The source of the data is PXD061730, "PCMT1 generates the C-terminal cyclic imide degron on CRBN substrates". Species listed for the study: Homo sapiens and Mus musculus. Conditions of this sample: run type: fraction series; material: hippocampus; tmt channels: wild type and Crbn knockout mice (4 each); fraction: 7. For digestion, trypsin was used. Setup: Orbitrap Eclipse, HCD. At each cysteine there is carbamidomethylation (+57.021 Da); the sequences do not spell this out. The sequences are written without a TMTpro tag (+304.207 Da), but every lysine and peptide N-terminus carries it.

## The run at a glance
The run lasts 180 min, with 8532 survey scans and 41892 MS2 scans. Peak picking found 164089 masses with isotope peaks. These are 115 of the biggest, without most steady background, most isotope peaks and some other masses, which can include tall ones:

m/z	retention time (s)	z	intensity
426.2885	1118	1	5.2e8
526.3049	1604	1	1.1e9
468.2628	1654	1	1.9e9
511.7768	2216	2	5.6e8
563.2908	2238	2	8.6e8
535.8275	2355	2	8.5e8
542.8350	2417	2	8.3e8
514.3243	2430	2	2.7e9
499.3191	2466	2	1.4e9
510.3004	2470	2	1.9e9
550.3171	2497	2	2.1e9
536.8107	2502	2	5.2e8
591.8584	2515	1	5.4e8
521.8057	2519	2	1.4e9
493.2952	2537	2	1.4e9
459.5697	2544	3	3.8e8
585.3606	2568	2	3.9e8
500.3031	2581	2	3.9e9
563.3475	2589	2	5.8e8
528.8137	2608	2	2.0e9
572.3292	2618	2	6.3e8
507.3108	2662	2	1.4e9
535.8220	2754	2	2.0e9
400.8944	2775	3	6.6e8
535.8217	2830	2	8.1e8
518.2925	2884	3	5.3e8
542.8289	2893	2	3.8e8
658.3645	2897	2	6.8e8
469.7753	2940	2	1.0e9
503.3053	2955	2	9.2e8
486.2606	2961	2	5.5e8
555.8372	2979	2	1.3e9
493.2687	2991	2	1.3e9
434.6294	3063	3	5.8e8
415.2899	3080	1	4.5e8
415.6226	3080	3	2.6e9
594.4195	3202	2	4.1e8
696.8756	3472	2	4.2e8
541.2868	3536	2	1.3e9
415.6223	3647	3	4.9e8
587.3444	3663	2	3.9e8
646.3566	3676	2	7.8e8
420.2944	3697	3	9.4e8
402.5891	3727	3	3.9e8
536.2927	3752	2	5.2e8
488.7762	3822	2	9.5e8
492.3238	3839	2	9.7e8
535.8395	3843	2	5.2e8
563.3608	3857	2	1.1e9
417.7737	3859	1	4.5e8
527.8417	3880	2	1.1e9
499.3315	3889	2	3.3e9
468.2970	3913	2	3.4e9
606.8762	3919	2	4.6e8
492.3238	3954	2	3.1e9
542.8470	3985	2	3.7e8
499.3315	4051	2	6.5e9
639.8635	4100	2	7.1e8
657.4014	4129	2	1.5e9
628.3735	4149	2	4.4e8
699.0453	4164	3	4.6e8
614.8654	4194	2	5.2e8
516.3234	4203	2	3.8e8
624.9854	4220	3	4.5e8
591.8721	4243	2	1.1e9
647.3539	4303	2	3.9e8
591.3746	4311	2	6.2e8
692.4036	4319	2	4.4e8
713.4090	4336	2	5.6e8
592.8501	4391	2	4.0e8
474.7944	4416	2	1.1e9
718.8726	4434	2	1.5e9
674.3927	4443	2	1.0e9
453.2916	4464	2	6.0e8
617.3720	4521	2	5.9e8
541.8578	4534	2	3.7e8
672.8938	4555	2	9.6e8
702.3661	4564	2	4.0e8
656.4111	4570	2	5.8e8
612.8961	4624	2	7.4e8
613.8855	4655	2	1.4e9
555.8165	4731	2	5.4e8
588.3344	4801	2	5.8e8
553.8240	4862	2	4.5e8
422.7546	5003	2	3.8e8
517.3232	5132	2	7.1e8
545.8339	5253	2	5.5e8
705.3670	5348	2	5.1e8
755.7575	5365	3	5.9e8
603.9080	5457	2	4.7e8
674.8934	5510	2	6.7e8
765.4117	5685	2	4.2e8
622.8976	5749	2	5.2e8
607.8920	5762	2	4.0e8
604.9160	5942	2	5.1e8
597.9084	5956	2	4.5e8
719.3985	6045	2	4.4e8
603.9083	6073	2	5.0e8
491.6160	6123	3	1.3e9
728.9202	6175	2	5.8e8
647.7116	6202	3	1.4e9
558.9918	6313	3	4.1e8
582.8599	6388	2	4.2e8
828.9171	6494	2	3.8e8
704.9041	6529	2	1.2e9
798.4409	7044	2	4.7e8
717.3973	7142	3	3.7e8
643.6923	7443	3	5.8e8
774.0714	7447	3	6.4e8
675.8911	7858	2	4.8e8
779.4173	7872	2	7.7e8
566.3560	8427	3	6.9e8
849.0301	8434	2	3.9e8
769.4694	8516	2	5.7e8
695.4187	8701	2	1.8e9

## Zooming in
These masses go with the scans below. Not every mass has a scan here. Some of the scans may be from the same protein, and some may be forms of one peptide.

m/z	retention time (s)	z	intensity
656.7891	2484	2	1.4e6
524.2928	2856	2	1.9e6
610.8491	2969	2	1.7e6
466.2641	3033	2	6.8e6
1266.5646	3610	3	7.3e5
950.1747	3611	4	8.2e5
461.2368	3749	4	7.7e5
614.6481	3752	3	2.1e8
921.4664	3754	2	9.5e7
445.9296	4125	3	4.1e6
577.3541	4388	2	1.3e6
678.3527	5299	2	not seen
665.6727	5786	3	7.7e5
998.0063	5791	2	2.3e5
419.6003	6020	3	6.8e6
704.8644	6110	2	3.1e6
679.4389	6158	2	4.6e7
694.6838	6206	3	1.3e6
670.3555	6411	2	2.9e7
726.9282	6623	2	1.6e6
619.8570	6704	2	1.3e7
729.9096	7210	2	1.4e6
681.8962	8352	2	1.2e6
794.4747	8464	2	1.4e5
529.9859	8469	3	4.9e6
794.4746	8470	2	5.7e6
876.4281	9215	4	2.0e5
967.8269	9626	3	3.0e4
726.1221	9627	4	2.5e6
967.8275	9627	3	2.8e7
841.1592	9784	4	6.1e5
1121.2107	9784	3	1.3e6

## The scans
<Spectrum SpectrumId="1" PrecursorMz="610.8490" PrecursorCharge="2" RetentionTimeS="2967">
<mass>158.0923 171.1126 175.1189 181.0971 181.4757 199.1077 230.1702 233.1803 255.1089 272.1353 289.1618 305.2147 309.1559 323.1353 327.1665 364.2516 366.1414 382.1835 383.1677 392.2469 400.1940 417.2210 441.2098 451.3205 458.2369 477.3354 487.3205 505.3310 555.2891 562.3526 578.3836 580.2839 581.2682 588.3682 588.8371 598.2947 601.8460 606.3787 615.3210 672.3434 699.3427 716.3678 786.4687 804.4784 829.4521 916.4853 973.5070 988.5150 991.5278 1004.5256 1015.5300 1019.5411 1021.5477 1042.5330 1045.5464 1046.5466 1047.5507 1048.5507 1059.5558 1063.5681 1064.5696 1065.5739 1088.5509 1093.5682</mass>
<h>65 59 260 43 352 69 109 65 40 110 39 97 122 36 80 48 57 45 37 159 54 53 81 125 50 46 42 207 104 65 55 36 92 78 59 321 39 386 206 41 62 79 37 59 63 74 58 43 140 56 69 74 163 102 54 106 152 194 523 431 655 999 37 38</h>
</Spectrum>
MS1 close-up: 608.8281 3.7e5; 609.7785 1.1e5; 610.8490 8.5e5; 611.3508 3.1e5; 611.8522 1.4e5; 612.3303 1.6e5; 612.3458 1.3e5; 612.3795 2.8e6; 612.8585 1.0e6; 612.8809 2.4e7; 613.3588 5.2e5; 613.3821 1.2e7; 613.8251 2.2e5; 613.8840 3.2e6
Putative IDs:
* SLTPTQNR - confident
Assigned peaks: 158.0923 is y1-NH3+; 175.1189 is y1+; 272.1353 is y2-NH3+; 289.1618 is y2+; 305.2147 is intact tag; 309.1559 is int(PTQ-H2O); 327.1665 is int(PTQ); 364.2516 is a1+; 392.2469 is b1+; 400.1940 is y3-NH3+; 417.2210 is y3+; 441.2098 is int(PTQN); 477.3354 is a2+; 487.3205 is b2-H2O+; 505.3310 is b2+; 578.3836 is a3+; 588.3682 is b3-H2O+; 598.2947 is y5-NH3+; 601.8460 is prec-H2O++; 606.3787 is b3+; 615.3210 is y5+; 699.3427 is y6-NH3+; 716.3678 is y6+; 786.4687 is b5-H2O+; 804.4784 is b5+; 829.4521 is y7+

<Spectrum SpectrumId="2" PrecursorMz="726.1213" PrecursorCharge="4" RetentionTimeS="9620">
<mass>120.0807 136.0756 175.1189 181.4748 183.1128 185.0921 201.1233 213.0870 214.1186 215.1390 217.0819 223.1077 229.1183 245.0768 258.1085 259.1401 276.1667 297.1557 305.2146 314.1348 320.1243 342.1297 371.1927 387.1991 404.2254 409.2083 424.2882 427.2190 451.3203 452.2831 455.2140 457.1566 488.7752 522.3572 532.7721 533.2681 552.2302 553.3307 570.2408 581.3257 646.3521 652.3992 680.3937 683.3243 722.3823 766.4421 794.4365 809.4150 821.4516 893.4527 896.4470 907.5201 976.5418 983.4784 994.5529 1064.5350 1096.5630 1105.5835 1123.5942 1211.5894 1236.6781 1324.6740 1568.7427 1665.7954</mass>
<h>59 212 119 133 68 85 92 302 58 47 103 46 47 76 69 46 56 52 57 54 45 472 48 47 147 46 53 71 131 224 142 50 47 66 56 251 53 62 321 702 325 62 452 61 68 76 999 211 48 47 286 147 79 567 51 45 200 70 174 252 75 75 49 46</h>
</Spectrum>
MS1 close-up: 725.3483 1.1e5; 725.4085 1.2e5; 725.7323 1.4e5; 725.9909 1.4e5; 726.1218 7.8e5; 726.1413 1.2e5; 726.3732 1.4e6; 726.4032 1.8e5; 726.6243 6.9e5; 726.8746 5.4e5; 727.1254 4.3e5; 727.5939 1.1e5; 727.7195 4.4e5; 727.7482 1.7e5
Putative IDs:
* FEVNISELPDEIDISSYIEQTR - confident
Assigned peaks: 120.0807 is immonium F; 136.0756 is immonium Y; 175.1189 is y1+; 183.1128 is int(IS-H2O); 185.0921 is int(PD-CO); 201.1233 is int(IS); 213.0870 is int(PD); 214.1186 is int(VN); 217.0819 is int(SE); 229.1183 is int(EV); 245.0768 is int(DE); 258.1085 is int(EQ); 259.1401 is y2-NH3+; 276.1667 is y2+; 305.2146 is intact tag; 342.1297 is int(PDE); 371.1927 is int(IEQ); 387.1991 is y3-NH3+; 404.2254 is y3+; 424.2882 is a1+; 427.2190 is int(SELP); 452.2831 is b1+; 455.2140 is int(ELPD); 533.2681 is y4+; 553.3307 is a2+; 570.2408 is int(PDEID); 581.3257 is b2+; 646.3521 is y5+; 652.3992 is a3+; 680.3937 is b3+; 683.3243 is int(PDEIDI); 766.4421 is a4+; 794.4365 is b4+; 809.4150 is y6+; 896.4470 is y7+; 907.5201 is b5+; 976.5418 is b6-H2O+; 983.4784 is y8+; 994.5529 is b6+; 1096.5630 is y9+; 1105.5835 is b7-H2O+; 1123.5942 is b7+; 1211.5894 is y10+; 1236.6781 is b8+; 1324.6740 is y11+; 1568.7427 is y13+; 1665.7954 is y14+

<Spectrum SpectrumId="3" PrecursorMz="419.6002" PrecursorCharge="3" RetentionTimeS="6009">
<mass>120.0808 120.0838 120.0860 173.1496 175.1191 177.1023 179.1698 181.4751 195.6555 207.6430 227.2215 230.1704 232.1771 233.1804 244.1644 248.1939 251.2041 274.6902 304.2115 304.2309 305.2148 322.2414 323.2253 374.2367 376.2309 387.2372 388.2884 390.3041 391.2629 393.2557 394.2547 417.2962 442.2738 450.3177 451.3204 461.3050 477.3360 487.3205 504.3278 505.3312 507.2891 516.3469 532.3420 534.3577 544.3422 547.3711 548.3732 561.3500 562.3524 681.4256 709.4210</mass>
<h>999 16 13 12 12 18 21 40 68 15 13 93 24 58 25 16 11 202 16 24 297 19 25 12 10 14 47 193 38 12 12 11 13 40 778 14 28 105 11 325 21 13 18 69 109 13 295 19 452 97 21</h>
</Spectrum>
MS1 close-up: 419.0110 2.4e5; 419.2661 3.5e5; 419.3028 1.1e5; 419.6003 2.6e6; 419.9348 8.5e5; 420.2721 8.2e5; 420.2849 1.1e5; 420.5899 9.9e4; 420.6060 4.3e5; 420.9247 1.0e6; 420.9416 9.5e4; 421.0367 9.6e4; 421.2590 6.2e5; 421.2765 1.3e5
Putative IDs: unassigned

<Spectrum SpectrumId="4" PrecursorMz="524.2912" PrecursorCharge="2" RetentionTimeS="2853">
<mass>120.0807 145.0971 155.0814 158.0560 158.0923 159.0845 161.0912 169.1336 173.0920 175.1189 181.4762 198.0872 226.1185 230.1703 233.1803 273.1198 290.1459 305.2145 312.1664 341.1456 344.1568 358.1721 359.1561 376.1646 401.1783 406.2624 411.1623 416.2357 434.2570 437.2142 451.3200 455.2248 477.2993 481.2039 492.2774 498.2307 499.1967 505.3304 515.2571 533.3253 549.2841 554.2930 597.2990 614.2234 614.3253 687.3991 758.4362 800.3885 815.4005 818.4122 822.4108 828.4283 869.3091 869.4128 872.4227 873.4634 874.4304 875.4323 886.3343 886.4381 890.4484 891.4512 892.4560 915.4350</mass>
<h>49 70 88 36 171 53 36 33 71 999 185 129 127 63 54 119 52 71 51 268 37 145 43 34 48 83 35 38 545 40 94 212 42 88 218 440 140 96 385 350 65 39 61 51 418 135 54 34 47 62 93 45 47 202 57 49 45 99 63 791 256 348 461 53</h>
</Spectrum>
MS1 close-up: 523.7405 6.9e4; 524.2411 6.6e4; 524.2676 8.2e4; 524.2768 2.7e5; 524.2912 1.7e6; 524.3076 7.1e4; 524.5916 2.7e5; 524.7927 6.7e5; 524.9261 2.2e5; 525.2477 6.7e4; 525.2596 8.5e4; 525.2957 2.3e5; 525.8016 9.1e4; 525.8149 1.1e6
Putative IDs:
* EVPGADR - confident
Assigned peaks: 155.0814 is int(PG); 158.0923 is y1-NH3+; 175.1189 is y1+; 226.1185 is int(PGA); 273.1198 is y2-NH3+; 290.1459 is y2+; 305.2145 is intact tag; 341.1456 is int(PGAD); 344.1568 is y3-NH3+; 401.1783 is y4-NH3+; 406.2624 is a1+; 434.2570 is b1+; 498.2307 is y5-NH3+; 505.3304 is a2+; 515.2571 is y5+; 533.3253 is b2+; 597.2990 is y6-NH3+; 614.3253 is y6+; 687.3991 is b4+; 758.4362 is b5+; 873.4634 is b6+

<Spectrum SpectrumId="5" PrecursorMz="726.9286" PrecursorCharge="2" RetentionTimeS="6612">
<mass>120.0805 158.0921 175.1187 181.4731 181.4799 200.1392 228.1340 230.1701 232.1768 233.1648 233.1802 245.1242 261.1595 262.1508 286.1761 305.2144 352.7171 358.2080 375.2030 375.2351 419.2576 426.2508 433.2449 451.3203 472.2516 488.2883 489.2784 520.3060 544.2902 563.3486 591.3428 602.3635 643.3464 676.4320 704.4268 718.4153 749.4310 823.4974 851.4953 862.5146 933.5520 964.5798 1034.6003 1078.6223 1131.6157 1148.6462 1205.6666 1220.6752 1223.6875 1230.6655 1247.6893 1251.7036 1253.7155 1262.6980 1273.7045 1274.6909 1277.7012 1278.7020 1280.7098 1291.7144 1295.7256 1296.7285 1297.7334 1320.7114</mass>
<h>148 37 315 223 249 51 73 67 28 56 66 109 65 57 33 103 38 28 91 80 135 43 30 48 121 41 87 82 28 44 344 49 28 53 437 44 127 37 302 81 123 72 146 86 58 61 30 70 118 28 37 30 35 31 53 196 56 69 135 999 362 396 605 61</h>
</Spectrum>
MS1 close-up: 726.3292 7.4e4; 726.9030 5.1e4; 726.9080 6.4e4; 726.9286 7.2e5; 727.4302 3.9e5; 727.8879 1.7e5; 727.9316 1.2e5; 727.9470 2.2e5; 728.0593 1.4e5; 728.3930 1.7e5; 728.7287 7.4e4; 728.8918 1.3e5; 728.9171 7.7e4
Putative IDs:
* NTAIFINISR - confident
Assigned peaks: 120.0805 is immonium F; 158.0921 is y1-NH3+; 175.1187 is y1+; 245.1242 is y2-NH3+; 262.1508 is y2+; 286.1761 is int(TAI); 305.2144 is intact tag; 358.2080 is y3-NH3+; 375.2030 is int(FIN); 375.2351 is y3+; 419.2576 is b1+; 433.2449 is int(TAIF); 472.2516 is y4-NH3+; 488.2883 is int(IFIN); 489.2784 is y4+; 520.3060 is b2+; 563.3486 is a3+; 591.3428 is b3+; 602.3635 is y5+; 676.4320 is a4+; 704.4268 is b4+; 718.4153 is prec-NH3++; 749.4310 is y6+; 823.4974 is a5+; 851.4953 is b5+; 862.5146 is y7+; 933.5520 is y8+; 964.5798 is b6+; 1034.6003 is y9+; 1078.6223 is b7+

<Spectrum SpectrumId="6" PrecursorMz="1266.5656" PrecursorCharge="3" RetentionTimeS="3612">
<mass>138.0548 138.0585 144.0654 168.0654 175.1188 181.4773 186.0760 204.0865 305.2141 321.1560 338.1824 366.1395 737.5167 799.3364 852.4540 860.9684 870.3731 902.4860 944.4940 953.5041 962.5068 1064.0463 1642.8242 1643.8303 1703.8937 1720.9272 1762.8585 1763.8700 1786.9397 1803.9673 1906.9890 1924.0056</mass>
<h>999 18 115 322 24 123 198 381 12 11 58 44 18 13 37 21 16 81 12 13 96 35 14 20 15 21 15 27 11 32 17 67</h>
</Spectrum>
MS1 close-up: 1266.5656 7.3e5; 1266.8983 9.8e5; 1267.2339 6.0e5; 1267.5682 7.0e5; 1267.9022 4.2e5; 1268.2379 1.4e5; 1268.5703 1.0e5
Putative IDs:
* KNASNMEYR, glycosylated (about 2077 Da of glycan, composition uncertain) - fairly confident
Assigned peaks: 138.0548 is oxonium HexNAc fragment; 144.0654 is oxonium HexNAc fragment; 168.0654 is oxonium HexNAc-2H2O; 175.1188 is y1+; 186.0760 is oxonium HexNAc-H2O; 204.0865 is oxonium HexNAc; 305.2141 is intact tag; 321.1560 is y2-NH3+; 338.1824 is y2+; 366.1395 is oxonium HexHexNAc; 737.5167 is b1+; 799.3364 is y6+; 860.9684 is Y0++; 870.3731 is y7+; 962.5068 is Y1++; 1064.0463 is Y2++; 1720.9272 is Y0+; 1924.0056 is Y1+

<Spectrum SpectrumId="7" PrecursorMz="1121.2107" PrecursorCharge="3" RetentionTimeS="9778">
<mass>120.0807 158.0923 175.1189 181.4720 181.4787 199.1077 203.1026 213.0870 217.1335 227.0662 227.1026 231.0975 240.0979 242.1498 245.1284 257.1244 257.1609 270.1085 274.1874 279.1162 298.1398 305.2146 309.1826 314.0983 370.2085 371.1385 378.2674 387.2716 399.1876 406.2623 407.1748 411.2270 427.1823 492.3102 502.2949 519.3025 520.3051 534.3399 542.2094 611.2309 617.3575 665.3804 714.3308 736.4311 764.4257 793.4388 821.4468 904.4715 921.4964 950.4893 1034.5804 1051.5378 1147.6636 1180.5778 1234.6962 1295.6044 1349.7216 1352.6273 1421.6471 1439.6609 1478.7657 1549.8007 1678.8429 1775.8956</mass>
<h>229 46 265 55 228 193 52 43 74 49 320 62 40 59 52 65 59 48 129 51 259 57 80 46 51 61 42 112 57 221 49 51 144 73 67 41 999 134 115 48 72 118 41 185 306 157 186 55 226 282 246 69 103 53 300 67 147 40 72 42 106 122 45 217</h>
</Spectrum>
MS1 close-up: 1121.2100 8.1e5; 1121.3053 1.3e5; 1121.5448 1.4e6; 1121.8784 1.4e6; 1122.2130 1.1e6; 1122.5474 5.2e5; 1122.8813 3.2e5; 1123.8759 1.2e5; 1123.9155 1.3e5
Putative IDs:
* TNPFGETEDGSFPEAEDSLLQQMFIVR - confident
Assigned peaks: 120.0807 is immonium F; 158.0923 is y1-NH3+; 175.1189 is y1+; 199.1077 is int(PE-CO); 203.1026 is int(ET-CO); 213.0870 is int(ET-H2O); 217.1335 is int(PF-CO); 227.1026 is int(PE); 231.0975 is int(ET); 242.1498 is int(LQ); 245.1284 is int(PF); 257.1244 is int(QQ); 257.1609 is y2-NH3+; 274.1874 is y2+; 279.1162 is int(MF); 298.1398 is int(PEA); 305.2146 is intact tag; 370.2085 is int(LQQ); 378.2674 is a1+; 387.2716 is y3+; 406.2623 is b1+; 407.1748 is int(QMF); 427.1823 is int(PEAE); 492.3102 is a2+; 502.2949 is b2-H2O+; 520.3051 is b2+; 534.3399 is y4+; 542.2094 is int(PEAED); 617.3575 is b3+; 665.3804 is y5+; 736.4311 is a4+; 764.4257 is b4+; 793.4388 is y6+; 821.4468 is b5+; 904.4715 is y7-NH3+; 921.4964 is y7+; 950.4893 is b6+; 1034.5804 is y8+; 1051.5378 is b7+; 1147.6636 is y9+; 1180.5778 is b8+; 1234.6962 is y10+; 1295.6044 is b9+; 1349.7216 is y11+; 1352.6273 is b10+; 1439.6609 is b11+; 1478.7657 is y12+; 1549.8007 is y13+; 1678.8429 is y14+; 1775.8956 is y15+

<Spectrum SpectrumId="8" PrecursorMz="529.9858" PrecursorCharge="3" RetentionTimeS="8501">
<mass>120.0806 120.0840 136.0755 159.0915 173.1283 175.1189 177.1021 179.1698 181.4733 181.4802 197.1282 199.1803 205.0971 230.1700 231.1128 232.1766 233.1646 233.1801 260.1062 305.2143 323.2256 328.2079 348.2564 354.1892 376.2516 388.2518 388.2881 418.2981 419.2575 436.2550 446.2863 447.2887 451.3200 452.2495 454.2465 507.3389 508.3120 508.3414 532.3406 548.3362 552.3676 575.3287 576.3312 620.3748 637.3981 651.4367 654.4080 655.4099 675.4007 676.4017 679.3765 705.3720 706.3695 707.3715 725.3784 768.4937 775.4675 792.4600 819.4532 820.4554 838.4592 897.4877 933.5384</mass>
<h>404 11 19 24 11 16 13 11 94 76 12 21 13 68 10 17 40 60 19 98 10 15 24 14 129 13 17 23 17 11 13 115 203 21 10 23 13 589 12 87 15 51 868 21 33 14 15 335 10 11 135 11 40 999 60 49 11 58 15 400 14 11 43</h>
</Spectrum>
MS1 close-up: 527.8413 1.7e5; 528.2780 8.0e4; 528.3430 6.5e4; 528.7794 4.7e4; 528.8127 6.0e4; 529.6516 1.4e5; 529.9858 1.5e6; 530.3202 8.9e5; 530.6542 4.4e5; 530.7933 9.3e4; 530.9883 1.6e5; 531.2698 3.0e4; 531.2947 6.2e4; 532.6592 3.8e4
Putative IDs:
* AAEMLLFGK - confident
Assigned peaks: 120.0806 is immonium F; 177.1021 is int(FG-CO); 205.0971 is int(FG); 305.2143 is intact tag; 328.2079 is y3++; 348.2564 is a1+; 376.2516 is b1+; 447.2887 is b2+; 451.3200 is y1+; 508.3414 is y2+; 548.3362 is a3+; 576.3312 is b3+; 637.3981 is y3-H2O+; 655.4099 is y3+; 679.3765 is a4+; 707.3715 is b4+; 768.4937 is y4+; 792.4600 is a5+; 820.4554 is b5+; 933.5384 is b6+

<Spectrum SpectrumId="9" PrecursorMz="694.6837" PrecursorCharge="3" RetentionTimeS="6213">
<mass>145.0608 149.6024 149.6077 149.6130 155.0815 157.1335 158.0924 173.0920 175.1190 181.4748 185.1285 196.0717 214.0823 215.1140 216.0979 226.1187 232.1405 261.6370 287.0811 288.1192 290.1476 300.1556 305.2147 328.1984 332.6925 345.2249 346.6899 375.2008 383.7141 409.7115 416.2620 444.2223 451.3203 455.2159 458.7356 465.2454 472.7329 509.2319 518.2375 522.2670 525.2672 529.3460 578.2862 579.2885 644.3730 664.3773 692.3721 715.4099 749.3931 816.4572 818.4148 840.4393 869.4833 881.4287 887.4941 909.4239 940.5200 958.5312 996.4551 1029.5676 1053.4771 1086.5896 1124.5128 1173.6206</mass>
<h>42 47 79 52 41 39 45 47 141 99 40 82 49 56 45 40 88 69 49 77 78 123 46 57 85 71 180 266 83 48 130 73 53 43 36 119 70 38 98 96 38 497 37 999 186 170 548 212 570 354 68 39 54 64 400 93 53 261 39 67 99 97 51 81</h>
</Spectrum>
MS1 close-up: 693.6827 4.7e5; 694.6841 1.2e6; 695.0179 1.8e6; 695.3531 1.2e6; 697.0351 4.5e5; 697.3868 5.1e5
Putative IDs:
* CGGLGCSGAAATADLALGR - confident
Assigned peaks: 145.0608 is int(SG); 155.0815 is int(AT-H2O); 157.1335 is int(LA-CO); 158.0924 is y1-NH3+; 173.0920 is int(AT); 175.1190 is y1+; 185.1285 is int(LA); 215.1140 is y2-NH3+; 216.0979 is int(SGA); 232.1405 is y2+; 288.1192 is int(TAD); 300.1556 is int(ADL); 305.2147 is intact tag; 328.1984 is y3-NH3+; 345.2249 is y3+; 416.2620 is y4+; 465.2454 is b1+; 522.2670 is b2+; 529.3460 is y5+; 579.2885 is b3+; 644.3730 is y6+; 664.3773 is a4+; 692.3721 is b4+; 715.4099 is y7+; 749.3931 is b5+; 816.4572 is y8+; 869.4833 is y9-H2O+; 881.4287 is a6+; 887.4941 is y9+; 909.4239 is b6+; 940.5200 is y10-H2O+; 958.5312 is y10+; 996.4551 is b7+; 1029.5676 is y11+; 1053.4771 is b8+; 1086.5896 is y12+; 1124.5128 is b9+; 1173.6206 is y13+

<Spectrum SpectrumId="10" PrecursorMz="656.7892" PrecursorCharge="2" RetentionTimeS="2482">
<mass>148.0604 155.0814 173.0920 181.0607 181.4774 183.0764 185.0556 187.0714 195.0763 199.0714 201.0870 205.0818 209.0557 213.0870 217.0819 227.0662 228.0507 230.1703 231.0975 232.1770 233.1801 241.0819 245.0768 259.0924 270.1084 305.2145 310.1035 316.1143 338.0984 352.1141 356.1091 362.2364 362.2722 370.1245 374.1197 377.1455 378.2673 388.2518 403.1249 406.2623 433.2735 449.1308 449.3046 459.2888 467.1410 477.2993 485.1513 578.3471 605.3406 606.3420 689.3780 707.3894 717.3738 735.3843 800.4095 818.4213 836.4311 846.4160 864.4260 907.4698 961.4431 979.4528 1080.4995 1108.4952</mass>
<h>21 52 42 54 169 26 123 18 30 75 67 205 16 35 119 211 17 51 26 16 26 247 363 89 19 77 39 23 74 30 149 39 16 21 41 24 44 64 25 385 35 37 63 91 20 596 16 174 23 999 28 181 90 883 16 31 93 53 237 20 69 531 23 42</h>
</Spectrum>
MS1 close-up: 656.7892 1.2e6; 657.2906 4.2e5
Putative IDs:
* TAEEEDEAD - confident
Assigned peaks: 173.0920 is int(AE-CO); 183.0764 is int(AE-H2O); 187.0714 is y2-H2O+; 201.0870 is int(AE); 205.0818 is y2+; 217.0819 is int(ED-CO); 227.0662 is int(ED-H2O); 231.0975 is int(EE-CO); 241.0819 is int(EE-H2O); 245.0768 is int(ED); 259.0924 is int(EE); 305.2145 is intact tag; 316.1143 is y3-H2O+; 356.1091 is int(EED-H2O); 374.1197 is int(EED); 378.2673 is a1+; 406.2623 is b1+; 449.3046 is a2+; 459.2888 is b2-H2O+; 477.2993 is b2+; 578.3471 is a3+; 606.3420 is b3+; 707.3894 is a4+; 717.3738 is b4-H2O+; 735.3843 is b4+; 836.4311 is a5+; 846.4160 is b5-H2O+; 864.4260 is b5+; 961.4431 is b6-H2O+; 979.4528 is b6+; 1080.4995 is a7+; 1108.4952 is b7+

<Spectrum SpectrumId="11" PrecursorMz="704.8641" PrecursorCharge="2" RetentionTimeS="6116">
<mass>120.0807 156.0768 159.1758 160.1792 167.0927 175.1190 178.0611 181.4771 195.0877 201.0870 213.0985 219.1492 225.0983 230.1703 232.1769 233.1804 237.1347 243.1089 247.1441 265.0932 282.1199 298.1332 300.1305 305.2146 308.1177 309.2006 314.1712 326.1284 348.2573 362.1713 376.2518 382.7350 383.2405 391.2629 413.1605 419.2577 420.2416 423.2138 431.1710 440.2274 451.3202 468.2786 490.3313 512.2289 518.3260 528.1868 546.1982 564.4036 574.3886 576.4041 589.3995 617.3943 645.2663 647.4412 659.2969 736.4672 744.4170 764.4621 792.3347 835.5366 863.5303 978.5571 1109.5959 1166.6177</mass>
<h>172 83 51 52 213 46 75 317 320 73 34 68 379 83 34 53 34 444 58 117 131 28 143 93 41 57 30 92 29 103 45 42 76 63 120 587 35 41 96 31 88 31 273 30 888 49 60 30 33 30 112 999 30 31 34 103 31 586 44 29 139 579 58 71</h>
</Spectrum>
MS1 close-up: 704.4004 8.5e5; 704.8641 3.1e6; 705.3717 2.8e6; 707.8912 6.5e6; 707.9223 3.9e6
Putative IDs:
* NVVFVDMGHS - confident
Assigned peaks: 120.0807 is immonium F; 167.0927 is int(GH-CO); 195.0877 is int(GH); 219.1492 is int(VF-CO); 225.0983 is y2-H2O+; 243.1089 is y2+; 247.1441 is int(VF); 282.1199 is y3-H2O+; 300.1305 is y3+; 305.2146 is intact tag; 326.1284 is int(MGH); 362.1713 is int(FVD); 391.2629 is a1+; 413.1605 is y4-H2O+; 419.2577 is b1+; 431.1710 is y4+; 490.3313 is a2+; 518.3260 is b2+; 528.1868 is y5-H2O+; 546.1982 is y5+; 589.3995 is a3+; 617.3943 is b3+; 645.2663 is y6+; 736.4672 is a4+; 764.4621 is b4+; 792.3347 is y7+; 835.5366 is a5+; 863.5303 is b5+; 978.5571 is b6+; 1109.5959 is b7+; 1166.6177 is b8+

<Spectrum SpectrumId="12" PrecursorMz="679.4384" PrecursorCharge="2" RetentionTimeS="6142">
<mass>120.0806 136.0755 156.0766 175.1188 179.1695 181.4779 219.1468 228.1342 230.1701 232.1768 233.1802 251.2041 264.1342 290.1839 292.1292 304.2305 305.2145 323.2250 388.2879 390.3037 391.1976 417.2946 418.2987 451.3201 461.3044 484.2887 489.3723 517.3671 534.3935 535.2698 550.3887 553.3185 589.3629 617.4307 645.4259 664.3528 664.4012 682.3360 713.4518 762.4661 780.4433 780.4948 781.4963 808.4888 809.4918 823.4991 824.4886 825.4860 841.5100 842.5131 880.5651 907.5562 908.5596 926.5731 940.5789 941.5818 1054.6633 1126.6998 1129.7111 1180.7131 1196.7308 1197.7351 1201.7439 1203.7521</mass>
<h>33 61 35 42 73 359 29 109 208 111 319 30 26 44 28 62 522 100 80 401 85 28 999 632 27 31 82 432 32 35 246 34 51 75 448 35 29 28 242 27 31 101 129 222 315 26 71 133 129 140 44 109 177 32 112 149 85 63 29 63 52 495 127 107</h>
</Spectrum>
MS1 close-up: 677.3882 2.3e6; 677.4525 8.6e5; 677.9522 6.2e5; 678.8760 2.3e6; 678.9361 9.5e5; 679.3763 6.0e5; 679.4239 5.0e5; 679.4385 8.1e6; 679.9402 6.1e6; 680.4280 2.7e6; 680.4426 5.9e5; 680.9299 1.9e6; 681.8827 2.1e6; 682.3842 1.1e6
Putative IDs:
* LVGAYVK - leaning
Assigned peaks: 136.0755 is immonium Y; 228.1342 is int(VGA); 292.1292 is int(GAY); 305.2145 is intact tag; 390.3037 is a1+; 391.1976 is int(VGAY); 418.2987 is b1+; 451.3201 is y1+; 489.3723 is a2+; 517.3671 is b2+; 550.3887 is y2+; 617.4307 is a4+; 645.4259 is b4+; 713.4518 is y3+; 780.4948 is a5+; 808.4888 is b5+; 824.4886 is y5-NH3+; 841.5100 is y5+; 907.5562 is b6+; 940.5789 is y6+

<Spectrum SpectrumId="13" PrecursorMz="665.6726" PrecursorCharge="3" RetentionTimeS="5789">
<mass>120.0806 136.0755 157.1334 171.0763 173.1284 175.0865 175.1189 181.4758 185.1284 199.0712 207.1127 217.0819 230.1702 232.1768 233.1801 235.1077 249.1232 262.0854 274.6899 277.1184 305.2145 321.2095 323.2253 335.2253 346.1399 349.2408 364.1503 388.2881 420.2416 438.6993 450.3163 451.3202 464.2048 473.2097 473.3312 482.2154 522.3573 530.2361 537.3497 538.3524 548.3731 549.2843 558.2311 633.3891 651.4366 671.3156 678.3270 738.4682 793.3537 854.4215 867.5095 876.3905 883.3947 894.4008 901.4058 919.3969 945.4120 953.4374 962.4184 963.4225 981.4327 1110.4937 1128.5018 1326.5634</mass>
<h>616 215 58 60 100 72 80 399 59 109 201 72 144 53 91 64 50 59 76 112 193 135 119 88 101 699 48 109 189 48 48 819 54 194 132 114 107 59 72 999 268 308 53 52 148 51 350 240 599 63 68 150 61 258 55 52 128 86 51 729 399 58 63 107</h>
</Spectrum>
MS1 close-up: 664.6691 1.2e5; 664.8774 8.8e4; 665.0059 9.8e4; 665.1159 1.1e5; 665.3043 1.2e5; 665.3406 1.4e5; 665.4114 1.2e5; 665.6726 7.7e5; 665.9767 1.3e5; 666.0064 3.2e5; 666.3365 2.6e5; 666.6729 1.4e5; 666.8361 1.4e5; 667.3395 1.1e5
Putative IDs:
* DEEDTSFESLSK - confident
Assigned peaks: 120.0806 is immonium F; 199.0712 is int(DT-H2O); 207.1127 is int(SF-CO); 217.0819 is int(DT); 235.1077 is int(SF); 249.1232 is int(FE-CO); 277.1184 is int(FE); 305.2145 is intact tag; 346.1399 is int(SFE-H2O); 364.1503 is int(SFE); 420.2416 is b1+; 451.3202 is y1+; 538.3524 is y2+; 549.2843 is b2+; 651.4366 is y3+; 678.3270 is b3+; 738.4682 is y4+; 793.3537 is b4+; 867.5095 is y5+; 876.3905 is b5-H2O+; 894.4008 is b5+; 953.4374 is a6+; 963.4225 is b6-H2O+; 981.4327 is b6+; 1110.4937 is b7-H2O+; 1128.5018 is b7+; 1326.5634 is b9-H2O+

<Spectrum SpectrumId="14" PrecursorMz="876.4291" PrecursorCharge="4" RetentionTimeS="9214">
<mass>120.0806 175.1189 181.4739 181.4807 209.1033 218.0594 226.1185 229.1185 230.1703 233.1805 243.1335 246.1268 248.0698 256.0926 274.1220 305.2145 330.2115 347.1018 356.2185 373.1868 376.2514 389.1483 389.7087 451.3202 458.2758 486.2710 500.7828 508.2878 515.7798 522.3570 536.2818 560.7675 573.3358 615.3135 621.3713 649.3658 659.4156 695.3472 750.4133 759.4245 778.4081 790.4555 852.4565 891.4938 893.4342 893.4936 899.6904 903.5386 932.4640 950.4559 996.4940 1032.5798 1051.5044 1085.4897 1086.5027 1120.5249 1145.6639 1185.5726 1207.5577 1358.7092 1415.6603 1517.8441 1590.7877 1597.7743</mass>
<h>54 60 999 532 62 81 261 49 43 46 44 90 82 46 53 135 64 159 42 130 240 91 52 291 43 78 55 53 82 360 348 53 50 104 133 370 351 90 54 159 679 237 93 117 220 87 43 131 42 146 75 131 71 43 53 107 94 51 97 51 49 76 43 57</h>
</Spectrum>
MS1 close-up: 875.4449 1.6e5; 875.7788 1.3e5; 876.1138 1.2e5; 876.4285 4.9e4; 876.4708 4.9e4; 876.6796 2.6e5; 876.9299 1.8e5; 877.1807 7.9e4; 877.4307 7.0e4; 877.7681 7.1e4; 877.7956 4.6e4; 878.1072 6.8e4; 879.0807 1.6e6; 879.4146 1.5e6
Putative IDs:
* ACIEN(+0.98)GTSCIDICGEPQFLELMHAK - confident
Assigned peaks: 120.0806 is immonium F; 209.1033 is int(HA); 218.0594 is int(CG); 226.1185 is int(PQ); 229.1185 is int(ID); 243.1335 is int(IE); 246.1268 is int(CI-CO); 248.0698 is int(SC); 274.1220 is int(CI); 305.2145 is intact tag; 330.2115 is y3++; 347.1018 is int(CGE); 356.2185 is int(LEL); 373.1868 is int(PQF); 376.2514 is b1+; 389.1483 is int(CID); 451.3202 is y1+; 486.2710 is int(PQFL); 508.2878 is a2+; 522.3570 is y2+; 536.2818 is b2+; 573.3358 is y7++; 615.3135 is int(PQFLE); 621.3713 is a3+; 649.3658 is b3+; 659.4156 is y3+; 750.4133 is a4+; 759.4245 is y10++; 778.4081 is b4+; 790.4555 is y4+; 852.4565 is y12++; 893.4342 is b5+; 903.5386 is y5+; 950.4559 is b6+; 1032.5798 is y6+; 1051.5044 is b7+; 1120.5249 is b8-H2O+; 1145.6639 is y7+; 1517.8441 is y10+

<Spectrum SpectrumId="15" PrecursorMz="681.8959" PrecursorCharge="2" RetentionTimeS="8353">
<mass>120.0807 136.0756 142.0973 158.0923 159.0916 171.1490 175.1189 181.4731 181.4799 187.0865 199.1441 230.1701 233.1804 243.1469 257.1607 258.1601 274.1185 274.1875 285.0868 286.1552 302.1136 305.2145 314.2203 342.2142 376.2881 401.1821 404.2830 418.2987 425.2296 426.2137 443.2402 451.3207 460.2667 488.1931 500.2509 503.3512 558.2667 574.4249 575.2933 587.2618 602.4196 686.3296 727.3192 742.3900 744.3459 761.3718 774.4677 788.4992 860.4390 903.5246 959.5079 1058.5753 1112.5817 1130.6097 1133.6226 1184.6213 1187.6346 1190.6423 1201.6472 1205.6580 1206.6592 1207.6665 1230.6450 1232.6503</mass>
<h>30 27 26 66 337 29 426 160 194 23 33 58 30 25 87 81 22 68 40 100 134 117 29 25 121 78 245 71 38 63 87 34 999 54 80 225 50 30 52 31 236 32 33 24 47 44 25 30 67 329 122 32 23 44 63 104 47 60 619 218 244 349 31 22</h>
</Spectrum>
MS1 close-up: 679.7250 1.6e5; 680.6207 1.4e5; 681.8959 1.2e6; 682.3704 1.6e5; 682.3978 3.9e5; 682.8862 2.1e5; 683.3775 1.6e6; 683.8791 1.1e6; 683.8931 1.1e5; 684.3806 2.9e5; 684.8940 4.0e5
Putative IDs:
* VVVWDWVR - confident
Assigned peaks: 158.0923 is y1-NH3+; 159.0916 is immonium W; 171.1490 is int(VV-CO); 175.1189 is y1+; 199.1441 is int(VV); 257.1607 is y2-NH3+; 258.1601 is int(VW-CO); 274.1185 is int(WD-CO); 274.1875 is y2+; 286.1552 is int(VW); 302.1136 is int(WD); 305.2145 is intact tag; 376.2881 is a1+; 401.1821 is int(VWD); 404.2830 is b1+; 443.2402 is y3-NH3+; 460.2667 is y3+; 488.1931 is int(WDW); 500.2509 is int(VVWD); 503.3512 is b2+; 558.2667 is y4-NH3+; 574.4249 is a3+; 575.2933 is y4+; 587.2618 is int(VWDW); 602.4196 is b3+; 744.3459 is y5-NH3+; 761.3718 is y5+; 788.4992 is b4+; 860.4390 is y6+; 903.5246 is b5+; 959.5079 is y7+

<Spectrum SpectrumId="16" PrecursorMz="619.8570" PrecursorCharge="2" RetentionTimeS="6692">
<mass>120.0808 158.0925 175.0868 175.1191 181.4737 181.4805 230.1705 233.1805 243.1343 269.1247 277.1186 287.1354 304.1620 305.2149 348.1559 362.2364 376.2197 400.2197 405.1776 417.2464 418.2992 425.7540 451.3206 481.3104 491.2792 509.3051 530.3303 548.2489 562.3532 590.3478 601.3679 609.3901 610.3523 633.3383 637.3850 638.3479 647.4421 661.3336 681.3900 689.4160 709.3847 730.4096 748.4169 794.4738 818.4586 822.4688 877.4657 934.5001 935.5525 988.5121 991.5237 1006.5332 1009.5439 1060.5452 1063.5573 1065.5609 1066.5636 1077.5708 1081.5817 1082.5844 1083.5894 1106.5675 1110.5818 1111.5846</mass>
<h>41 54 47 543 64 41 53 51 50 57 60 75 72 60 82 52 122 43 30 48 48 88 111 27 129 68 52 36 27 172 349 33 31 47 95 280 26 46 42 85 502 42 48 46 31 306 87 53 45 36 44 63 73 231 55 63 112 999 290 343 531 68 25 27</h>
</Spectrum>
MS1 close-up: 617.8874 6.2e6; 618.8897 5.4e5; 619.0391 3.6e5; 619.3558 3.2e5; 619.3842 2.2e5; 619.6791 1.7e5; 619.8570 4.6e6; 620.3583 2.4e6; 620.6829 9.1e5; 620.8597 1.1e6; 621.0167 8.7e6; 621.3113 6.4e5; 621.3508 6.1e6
Putative IDs:
* GFEALIER - confident
Assigned peaks: 120.0808 is immonium F; 158.0925 is y1-NH3+; 175.1191 is y1+; 287.1354 is y2-NH3+; 304.1620 is y2+; 305.2149 is intact tag; 348.1559 is int(FEA); 362.2364 is b1+; 400.2197 is y3-NH3+; 417.2464 is y3+; 481.3104 is a2+; 509.3051 is b2+; 530.3303 is y4+; 601.3679 is y5+; 610.3523 is a3+; 638.3479 is b3+; 681.3900 is a4+; 709.3847 is b4+; 730.4096 is y6+; 794.4738 is a5+; 822.4688 is b5+; 935.5525 is b6+

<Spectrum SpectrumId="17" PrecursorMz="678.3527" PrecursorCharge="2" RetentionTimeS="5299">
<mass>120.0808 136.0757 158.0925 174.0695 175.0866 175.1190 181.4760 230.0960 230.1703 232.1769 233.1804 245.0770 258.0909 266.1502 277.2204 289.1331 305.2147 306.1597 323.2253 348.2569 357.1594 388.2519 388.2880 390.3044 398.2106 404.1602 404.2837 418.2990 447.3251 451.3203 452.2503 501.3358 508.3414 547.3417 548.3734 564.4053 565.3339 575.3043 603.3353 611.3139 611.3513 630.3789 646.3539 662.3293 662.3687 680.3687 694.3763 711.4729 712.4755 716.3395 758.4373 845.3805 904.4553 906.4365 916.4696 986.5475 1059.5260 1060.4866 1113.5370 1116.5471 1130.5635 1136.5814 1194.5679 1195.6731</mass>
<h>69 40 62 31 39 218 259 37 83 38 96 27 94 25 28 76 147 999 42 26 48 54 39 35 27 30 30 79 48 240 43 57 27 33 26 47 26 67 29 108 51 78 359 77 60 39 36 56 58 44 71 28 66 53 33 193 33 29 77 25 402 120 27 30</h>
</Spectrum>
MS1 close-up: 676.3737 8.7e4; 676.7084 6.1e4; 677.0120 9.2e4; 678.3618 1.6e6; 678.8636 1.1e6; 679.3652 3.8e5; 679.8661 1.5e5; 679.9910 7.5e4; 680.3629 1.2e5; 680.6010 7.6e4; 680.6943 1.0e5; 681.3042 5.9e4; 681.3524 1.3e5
Putative IDs:
* M(+15.99)LEQLDMR - confident
Assigned peaks: 158.0925 is y1-NH3+; 175.1190 is y1+; 289.1331 is y2-NH3+; 305.2147 is intact tag; 306.1597 is y2+; 404.1602 is y3-NH3+; 452.2503 is b1+; 501.3358 is b2-CH4SO+; 565.3339 is b2+; 630.3789 is b3-CH4SO+; 646.3539 is prec-CH4SO++; 662.3293 is y5+; 694.3763 is b3+; 758.4373 is b4-CH4SO+; 904.4553 is y7+; 986.5475 is b6-CH4SO+

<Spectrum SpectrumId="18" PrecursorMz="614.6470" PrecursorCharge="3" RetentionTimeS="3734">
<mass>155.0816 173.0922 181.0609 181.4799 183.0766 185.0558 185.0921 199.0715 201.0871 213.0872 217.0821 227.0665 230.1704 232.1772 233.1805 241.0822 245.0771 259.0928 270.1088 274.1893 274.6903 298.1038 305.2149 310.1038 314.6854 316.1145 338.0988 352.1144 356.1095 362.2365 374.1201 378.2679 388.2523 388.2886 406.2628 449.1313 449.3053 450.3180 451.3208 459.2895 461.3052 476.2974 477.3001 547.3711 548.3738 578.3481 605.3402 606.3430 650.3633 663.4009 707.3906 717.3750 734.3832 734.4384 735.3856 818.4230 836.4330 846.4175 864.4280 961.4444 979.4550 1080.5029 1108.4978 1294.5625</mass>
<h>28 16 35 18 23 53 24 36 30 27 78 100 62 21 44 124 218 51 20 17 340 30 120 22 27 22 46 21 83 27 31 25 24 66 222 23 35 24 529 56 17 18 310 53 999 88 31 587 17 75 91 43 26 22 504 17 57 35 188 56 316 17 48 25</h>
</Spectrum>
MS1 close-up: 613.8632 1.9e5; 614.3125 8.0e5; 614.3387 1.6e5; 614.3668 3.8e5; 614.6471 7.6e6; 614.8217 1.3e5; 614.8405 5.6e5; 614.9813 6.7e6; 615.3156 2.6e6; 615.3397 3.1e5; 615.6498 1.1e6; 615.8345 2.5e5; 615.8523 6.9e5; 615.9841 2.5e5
Against scan 10, the neutral mass is about 529.36 Da heavier. Recurring here: that scan's b1+, b2+, b3+, b4+, b5+, b6+ and b7+. Moved by the same mass: that scan's y2+ to 734.4384 (y4+ here).
Putative IDs:
* TAEEEDEADPK - confident
Assigned peaks: 173.0922 is int(AE-CO); 183.0766 is int(AE-H2O); 185.0921 is int(DP-CO); 201.0871 is int(AE); 213.0872 is int(DP); 217.0821 is int(ED-CO); 227.0665 is int(ED-H2O); 241.0822 is int(EE-H2O); 245.0771 is int(ED); 259.0928 is int(EE); 274.6903 is y2++; 298.1038 is int(DEA-H2O); 305.2149 is intact tag; 316.1145 is int(DEA); 356.1095 is int(EED-H2O); 374.1201 is int(EED); 378.2679 is a1+; 406.2628 is b1+; 449.3053 is a2+; 451.3208 is y1+; 459.2895 is b2-H2O+; 477.3001 is b2+; 548.3738 is y2+; 578.3481 is a3+; 606.3430 is b3+; 663.4009 is y3+; 707.3906 is a4+; 717.3750 is b4-H2O+; 734.4384 is y4+; 735.3856 is b4+; 836.4330 is a5+; 846.4175 is b5-H2O+; 864.4280 is b5+; 961.4444 is b6-H2O+; 979.4550 is b6+; 1080.5029 is a7+; 1108.4978 is b7+; 1294.5625 is b9+

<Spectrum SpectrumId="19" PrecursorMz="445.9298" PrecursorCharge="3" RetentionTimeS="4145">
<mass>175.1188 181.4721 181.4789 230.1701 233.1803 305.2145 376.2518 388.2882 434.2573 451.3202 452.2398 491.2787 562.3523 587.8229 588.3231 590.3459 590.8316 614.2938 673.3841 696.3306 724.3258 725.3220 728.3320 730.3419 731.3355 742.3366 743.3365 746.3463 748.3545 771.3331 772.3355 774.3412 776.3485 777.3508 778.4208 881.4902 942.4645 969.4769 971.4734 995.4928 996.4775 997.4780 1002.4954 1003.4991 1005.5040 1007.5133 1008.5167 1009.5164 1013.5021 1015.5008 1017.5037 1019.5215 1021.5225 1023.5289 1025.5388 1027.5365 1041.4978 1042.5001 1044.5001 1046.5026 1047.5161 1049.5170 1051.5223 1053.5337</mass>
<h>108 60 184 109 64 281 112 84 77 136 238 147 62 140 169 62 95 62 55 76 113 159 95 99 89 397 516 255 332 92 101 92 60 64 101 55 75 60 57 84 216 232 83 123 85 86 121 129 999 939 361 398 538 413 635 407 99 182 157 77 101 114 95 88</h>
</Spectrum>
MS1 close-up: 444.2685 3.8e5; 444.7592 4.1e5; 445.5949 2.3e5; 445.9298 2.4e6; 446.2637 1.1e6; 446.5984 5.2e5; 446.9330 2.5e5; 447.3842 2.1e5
Putative IDs: none found

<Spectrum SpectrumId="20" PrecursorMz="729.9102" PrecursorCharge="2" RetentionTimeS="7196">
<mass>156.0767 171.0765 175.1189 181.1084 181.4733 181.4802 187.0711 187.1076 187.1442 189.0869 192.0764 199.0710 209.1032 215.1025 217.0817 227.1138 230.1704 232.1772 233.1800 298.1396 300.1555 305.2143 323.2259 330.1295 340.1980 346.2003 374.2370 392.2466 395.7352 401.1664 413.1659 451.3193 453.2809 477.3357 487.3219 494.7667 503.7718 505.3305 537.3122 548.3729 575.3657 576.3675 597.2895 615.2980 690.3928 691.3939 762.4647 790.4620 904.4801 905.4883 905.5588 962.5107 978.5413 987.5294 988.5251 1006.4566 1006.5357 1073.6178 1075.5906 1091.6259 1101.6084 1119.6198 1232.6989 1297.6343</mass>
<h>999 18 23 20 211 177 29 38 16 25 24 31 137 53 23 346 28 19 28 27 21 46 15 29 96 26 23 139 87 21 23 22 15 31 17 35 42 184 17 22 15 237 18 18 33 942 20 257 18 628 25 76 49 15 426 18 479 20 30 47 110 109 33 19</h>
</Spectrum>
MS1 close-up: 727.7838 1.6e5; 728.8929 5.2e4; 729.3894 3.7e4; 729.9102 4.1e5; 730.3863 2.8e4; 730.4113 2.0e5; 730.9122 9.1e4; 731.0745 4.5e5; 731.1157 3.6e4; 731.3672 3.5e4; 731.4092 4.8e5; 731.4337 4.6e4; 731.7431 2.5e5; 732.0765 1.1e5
Putative IDs:
* SLADVDTILAH - confident
Assigned peaks: 156.0767 is y1+; 187.0711 is int(AD); 187.1076 is int(DV-CO); 189.0869 is int(DT-CO); 199.0710 is int(DT-H2O); 209.1032 is y2-H2O+; 215.1025 is int(DV); 217.0817 is int(DT); 227.1138 is y2+; 300.1555 is int(LAD); 305.2143 is intact tag; 330.1295 is int(DVD); 340.1980 is y3+; 392.2466 is b1+; 401.1664 is int(ADVD); 453.2809 is y4+; 477.3357 is a2+; 487.3219 is b2-H2O+; 505.3305 is b2+; 548.3729 is a3+; 576.3675 is b3+; 691.3939 is b4+; 762.4647 is a5+; 790.4620 is b5+; 905.4883 is b6+; 978.5413 is a7+; 988.5251 is b7-H2O+; 1006.5357 is b7+; 1091.6259 is a8+; 1101.6084 is b8-H2O+; 1119.6198 is b8+; 1232.6989 is b9+

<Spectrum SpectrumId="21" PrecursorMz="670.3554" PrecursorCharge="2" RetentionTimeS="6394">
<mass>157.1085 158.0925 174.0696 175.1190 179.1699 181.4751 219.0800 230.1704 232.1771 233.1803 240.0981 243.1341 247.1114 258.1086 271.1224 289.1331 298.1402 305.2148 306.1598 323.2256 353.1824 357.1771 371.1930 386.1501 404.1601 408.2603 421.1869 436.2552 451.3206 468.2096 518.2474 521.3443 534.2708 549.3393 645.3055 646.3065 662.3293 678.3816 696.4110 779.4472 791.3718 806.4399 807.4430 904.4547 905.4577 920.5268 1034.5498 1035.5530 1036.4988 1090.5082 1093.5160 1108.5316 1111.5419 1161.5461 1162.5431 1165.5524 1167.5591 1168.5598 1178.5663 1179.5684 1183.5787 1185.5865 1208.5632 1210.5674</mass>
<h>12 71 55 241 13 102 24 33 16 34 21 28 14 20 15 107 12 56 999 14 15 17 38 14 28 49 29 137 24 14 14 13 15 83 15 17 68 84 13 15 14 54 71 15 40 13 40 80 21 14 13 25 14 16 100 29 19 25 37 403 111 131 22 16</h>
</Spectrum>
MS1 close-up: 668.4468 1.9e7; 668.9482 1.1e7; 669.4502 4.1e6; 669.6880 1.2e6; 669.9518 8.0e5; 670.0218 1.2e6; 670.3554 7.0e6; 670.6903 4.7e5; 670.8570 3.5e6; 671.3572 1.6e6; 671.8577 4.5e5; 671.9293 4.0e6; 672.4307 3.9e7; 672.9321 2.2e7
Compared with scan 17, the neutral mass is about 15.99 Da lighter. Shared peaks include scan 17's y1+, y2+, y5+ and y7+. Moved by the same mass: scan 17's b1+ to 436.2552, b2+ to 549.3393, b3+ to 678.3816.
Putative IDs:
* MLEQLDMR - confident
Assigned peaks: 157.1085 is y1-H2O+; 158.0925 is y1-NH3+; 175.1190 is y1+; 240.0981 is int(EQ-H2O); 243.1341 is int(LE); 258.1086 is int(EQ); 289.1331 is y2-NH3+; 305.2148 is intact tag; 306.1598 is y2+; 353.1824 is int(LEQ-H2O); 357.1771 is int(QLD); 371.1930 is int(LEQ); 404.1601 is y3-NH3+; 408.2603 is a1+; 421.1869 is y3+; 436.2552 is b1+; 521.3443 is a2+; 534.2708 is y4+; 549.3393 is b2+; 645.3055 is y5-NH3+; 662.3293 is y5+; 678.3816 is b3+; 791.3718 is y6+; 806.4399 is b4+; 904.4547 is y7+; 1034.5498 is b6+

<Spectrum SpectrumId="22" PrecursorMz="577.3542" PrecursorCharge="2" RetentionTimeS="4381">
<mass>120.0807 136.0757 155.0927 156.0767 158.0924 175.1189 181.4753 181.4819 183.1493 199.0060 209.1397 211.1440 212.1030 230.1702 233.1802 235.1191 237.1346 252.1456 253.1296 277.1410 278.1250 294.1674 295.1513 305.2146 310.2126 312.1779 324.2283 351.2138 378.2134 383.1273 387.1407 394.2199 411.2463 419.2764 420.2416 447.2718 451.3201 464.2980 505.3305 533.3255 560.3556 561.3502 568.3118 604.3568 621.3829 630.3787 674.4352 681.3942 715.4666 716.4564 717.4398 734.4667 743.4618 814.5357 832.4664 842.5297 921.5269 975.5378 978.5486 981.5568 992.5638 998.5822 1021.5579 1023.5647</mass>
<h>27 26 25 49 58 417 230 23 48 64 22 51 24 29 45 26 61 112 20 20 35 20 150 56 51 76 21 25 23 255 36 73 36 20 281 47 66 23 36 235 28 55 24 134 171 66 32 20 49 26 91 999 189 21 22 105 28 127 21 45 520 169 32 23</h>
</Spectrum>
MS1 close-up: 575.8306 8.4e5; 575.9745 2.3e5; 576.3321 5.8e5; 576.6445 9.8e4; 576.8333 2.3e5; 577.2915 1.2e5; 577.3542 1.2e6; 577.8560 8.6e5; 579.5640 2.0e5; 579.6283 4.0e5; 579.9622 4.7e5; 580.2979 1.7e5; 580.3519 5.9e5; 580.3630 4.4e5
Putative IDs:
* DIPIVHR - confident
Assigned peaks: 158.0924 is y1-NH3+; 175.1189 is y1+; 183.1493 is int(IP-CO); 209.1397 is int(VH-CO); 211.1440 is int(IP); 237.1346 is int(VH); 294.1674 is y2-H2O+; 295.1513 is y2-NH3+; 305.2146 is intact tag; 310.2126 is int(PIV); 312.1779 is y2+; 324.2283 is int(IPI); 394.2199 is y3-NH3+; 411.2463 is y3+; 420.2416 is b1+; 447.2718 is int(PIVH); 505.3305 is a2+; 533.3255 is b2+; 604.3568 is y5-NH3+; 621.3829 is y5+; 630.3787 is b3+; 715.4666 is a4+; 717.4398 is y6-NH3+; 734.4667 is y6+; 743.4618 is b4+; 814.5357 is a5+; 842.5297 is b5+

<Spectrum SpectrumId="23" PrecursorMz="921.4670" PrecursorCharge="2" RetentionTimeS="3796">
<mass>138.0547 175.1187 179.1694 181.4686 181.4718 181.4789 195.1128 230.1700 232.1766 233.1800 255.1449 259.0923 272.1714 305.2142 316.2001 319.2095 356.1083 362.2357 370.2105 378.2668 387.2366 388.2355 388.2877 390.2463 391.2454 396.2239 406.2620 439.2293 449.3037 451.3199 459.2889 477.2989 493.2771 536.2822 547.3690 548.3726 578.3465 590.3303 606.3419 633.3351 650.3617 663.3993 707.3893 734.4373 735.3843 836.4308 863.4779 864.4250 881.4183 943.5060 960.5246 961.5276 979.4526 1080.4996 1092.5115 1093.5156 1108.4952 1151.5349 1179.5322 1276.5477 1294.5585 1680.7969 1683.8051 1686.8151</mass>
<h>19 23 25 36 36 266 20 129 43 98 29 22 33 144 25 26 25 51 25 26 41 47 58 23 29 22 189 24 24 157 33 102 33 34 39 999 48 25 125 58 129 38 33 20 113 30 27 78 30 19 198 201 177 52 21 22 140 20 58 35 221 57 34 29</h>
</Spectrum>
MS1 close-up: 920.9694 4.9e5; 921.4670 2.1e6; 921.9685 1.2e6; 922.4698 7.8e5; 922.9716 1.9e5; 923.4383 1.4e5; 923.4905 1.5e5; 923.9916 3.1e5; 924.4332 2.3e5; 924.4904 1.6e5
Same neutral mass as scan 18, at another charge. Shared peaks include scan 18's b5+, b6+, b7+, b9+, y1+, y2+, y3+ and y4+.
Putative IDs:
* TAEEEDEADPK - confident
Assigned peaks: 259.0923 is int(EE); 305.2142 is intact tag; 378.2668 is a1+; 406.2620 is b1+; 449.3037 is a2+; 451.3199 is y1+; 459.2889 is b2-H2O+; 477.2989 is b2+; 548.3726 is y2+; 578.3465 is a3+; 606.3419 is b3+; 663.3993 is y3+; 707.3893 is a4+; 734.4373 is y4+; 735.3843 is b4+; 836.4308 is a5+; 863.4779 is y5+; 864.4250 is b5+; 979.4526 is b6+; 1080.4996 is a7+; 1108.4952 is b7+; 1151.5349 is a8+; 1179.5322 is b8+; 1276.5477 is b9-H2O+; 1294.5585 is b9+

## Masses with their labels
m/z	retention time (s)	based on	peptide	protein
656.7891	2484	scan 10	TAEEEDEAD	Ptms
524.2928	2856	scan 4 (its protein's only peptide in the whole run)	EVPGADR	Arvcf (rests on one peptide)
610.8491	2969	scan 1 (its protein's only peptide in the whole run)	SLTPTQNR	Tnfrsf21 (rests on one peptide)
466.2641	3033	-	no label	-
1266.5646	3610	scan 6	KNASNMEYR, glycosylated (about 2077 Da of glycan, composition uncertain)	Nptn
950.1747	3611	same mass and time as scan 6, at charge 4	KNASNMEYR, glycosylated (about 2077 Da of glycan, composition uncertain)	Nptn
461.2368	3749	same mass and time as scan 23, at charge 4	TAEEEDEADPK	Ptms
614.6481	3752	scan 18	TAEEEDEADPK	Ptms
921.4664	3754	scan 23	TAEEEDEADPK	Ptms
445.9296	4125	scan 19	no label	-
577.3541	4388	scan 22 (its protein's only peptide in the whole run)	DIPIVHR	Sec11c (rests on one peptide)
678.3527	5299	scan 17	M(+15.99)LEQLDMR	Ddx39b (or a close relative)
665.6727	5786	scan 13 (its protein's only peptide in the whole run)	DEEDTSFESLSK	Tank (rests on one peptide)
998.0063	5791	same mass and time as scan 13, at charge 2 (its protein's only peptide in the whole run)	DEEDTSFESLSK	Tank (rests on one peptide)
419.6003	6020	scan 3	no label	-
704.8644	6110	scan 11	NVVFVDMGHS	Hspa4
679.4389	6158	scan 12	LVGAYVK (uncertain)	-
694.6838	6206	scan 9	CGGLGCSGAAATADLALGR	Lamb2
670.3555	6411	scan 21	MLEQLDMR	Ddx39b (or a close relative)
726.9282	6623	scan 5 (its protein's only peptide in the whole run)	NTAIFINISR	Grhpr (rests on one peptide)
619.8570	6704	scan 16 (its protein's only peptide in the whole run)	GFEALIER	Mtmr9 (rests on one peptide)
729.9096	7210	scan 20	SLADVDTILAH	Lamb2
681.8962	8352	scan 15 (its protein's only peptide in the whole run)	VVVWDWVR	Dcaf8 (rests on one peptide)
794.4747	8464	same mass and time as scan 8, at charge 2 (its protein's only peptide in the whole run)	AAEMLLFGK	Eci3 (or a close relative) (rests on one peptide)
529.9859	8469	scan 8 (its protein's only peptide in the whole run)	AAEMLLFGK	Eci3 (or a close relative) (rests on one peptide)
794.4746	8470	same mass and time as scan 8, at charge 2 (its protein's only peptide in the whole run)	AAEMLLFGK	Eci3 (or a close relative) (rests on one peptide)
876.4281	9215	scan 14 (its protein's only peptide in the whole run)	ACIEN(+0.98)GTSCIDICGEPQFLELMHAK	Sccpdh (rests on one peptide)
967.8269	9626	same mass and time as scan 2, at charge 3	FEVNISELPDEIDISSYIEQTR	Ddx39b
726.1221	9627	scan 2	FEVNISELPDEIDISSYIEQTR	Ddx39b
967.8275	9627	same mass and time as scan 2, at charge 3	FEVNISELPDEIDISSYIEQTR	Ddx39b
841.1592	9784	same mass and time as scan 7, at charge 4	TNPFGETEDGSFPEAEDSLLQQMFIVR	Appl2
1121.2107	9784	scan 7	TNPFGETEDGSFPEAEDSLLQQMFIVR	Appl2

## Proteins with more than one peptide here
- Scans 2, 17 and 21: 2 peptides of Spliceosome RNA helicase Ddx39b (Ddx39b, Q9Z1N5). These scans cover residues 201-208 and 407-428 of its 428 residues. 1 of the peptides could also come from a close relative.
- Scans 9 and 20: 2 peptides of Laminin subunit beta-2 (Lamb2, Q61292). These scans cover residues 1438-1456 and 1566-1576 of its 1799 residues.
- Scans 10, 18 and 23: 2 peptides of Ptms protein (Ptms, Q66JR8). These scans cover residues 191-201 of its 211 residues.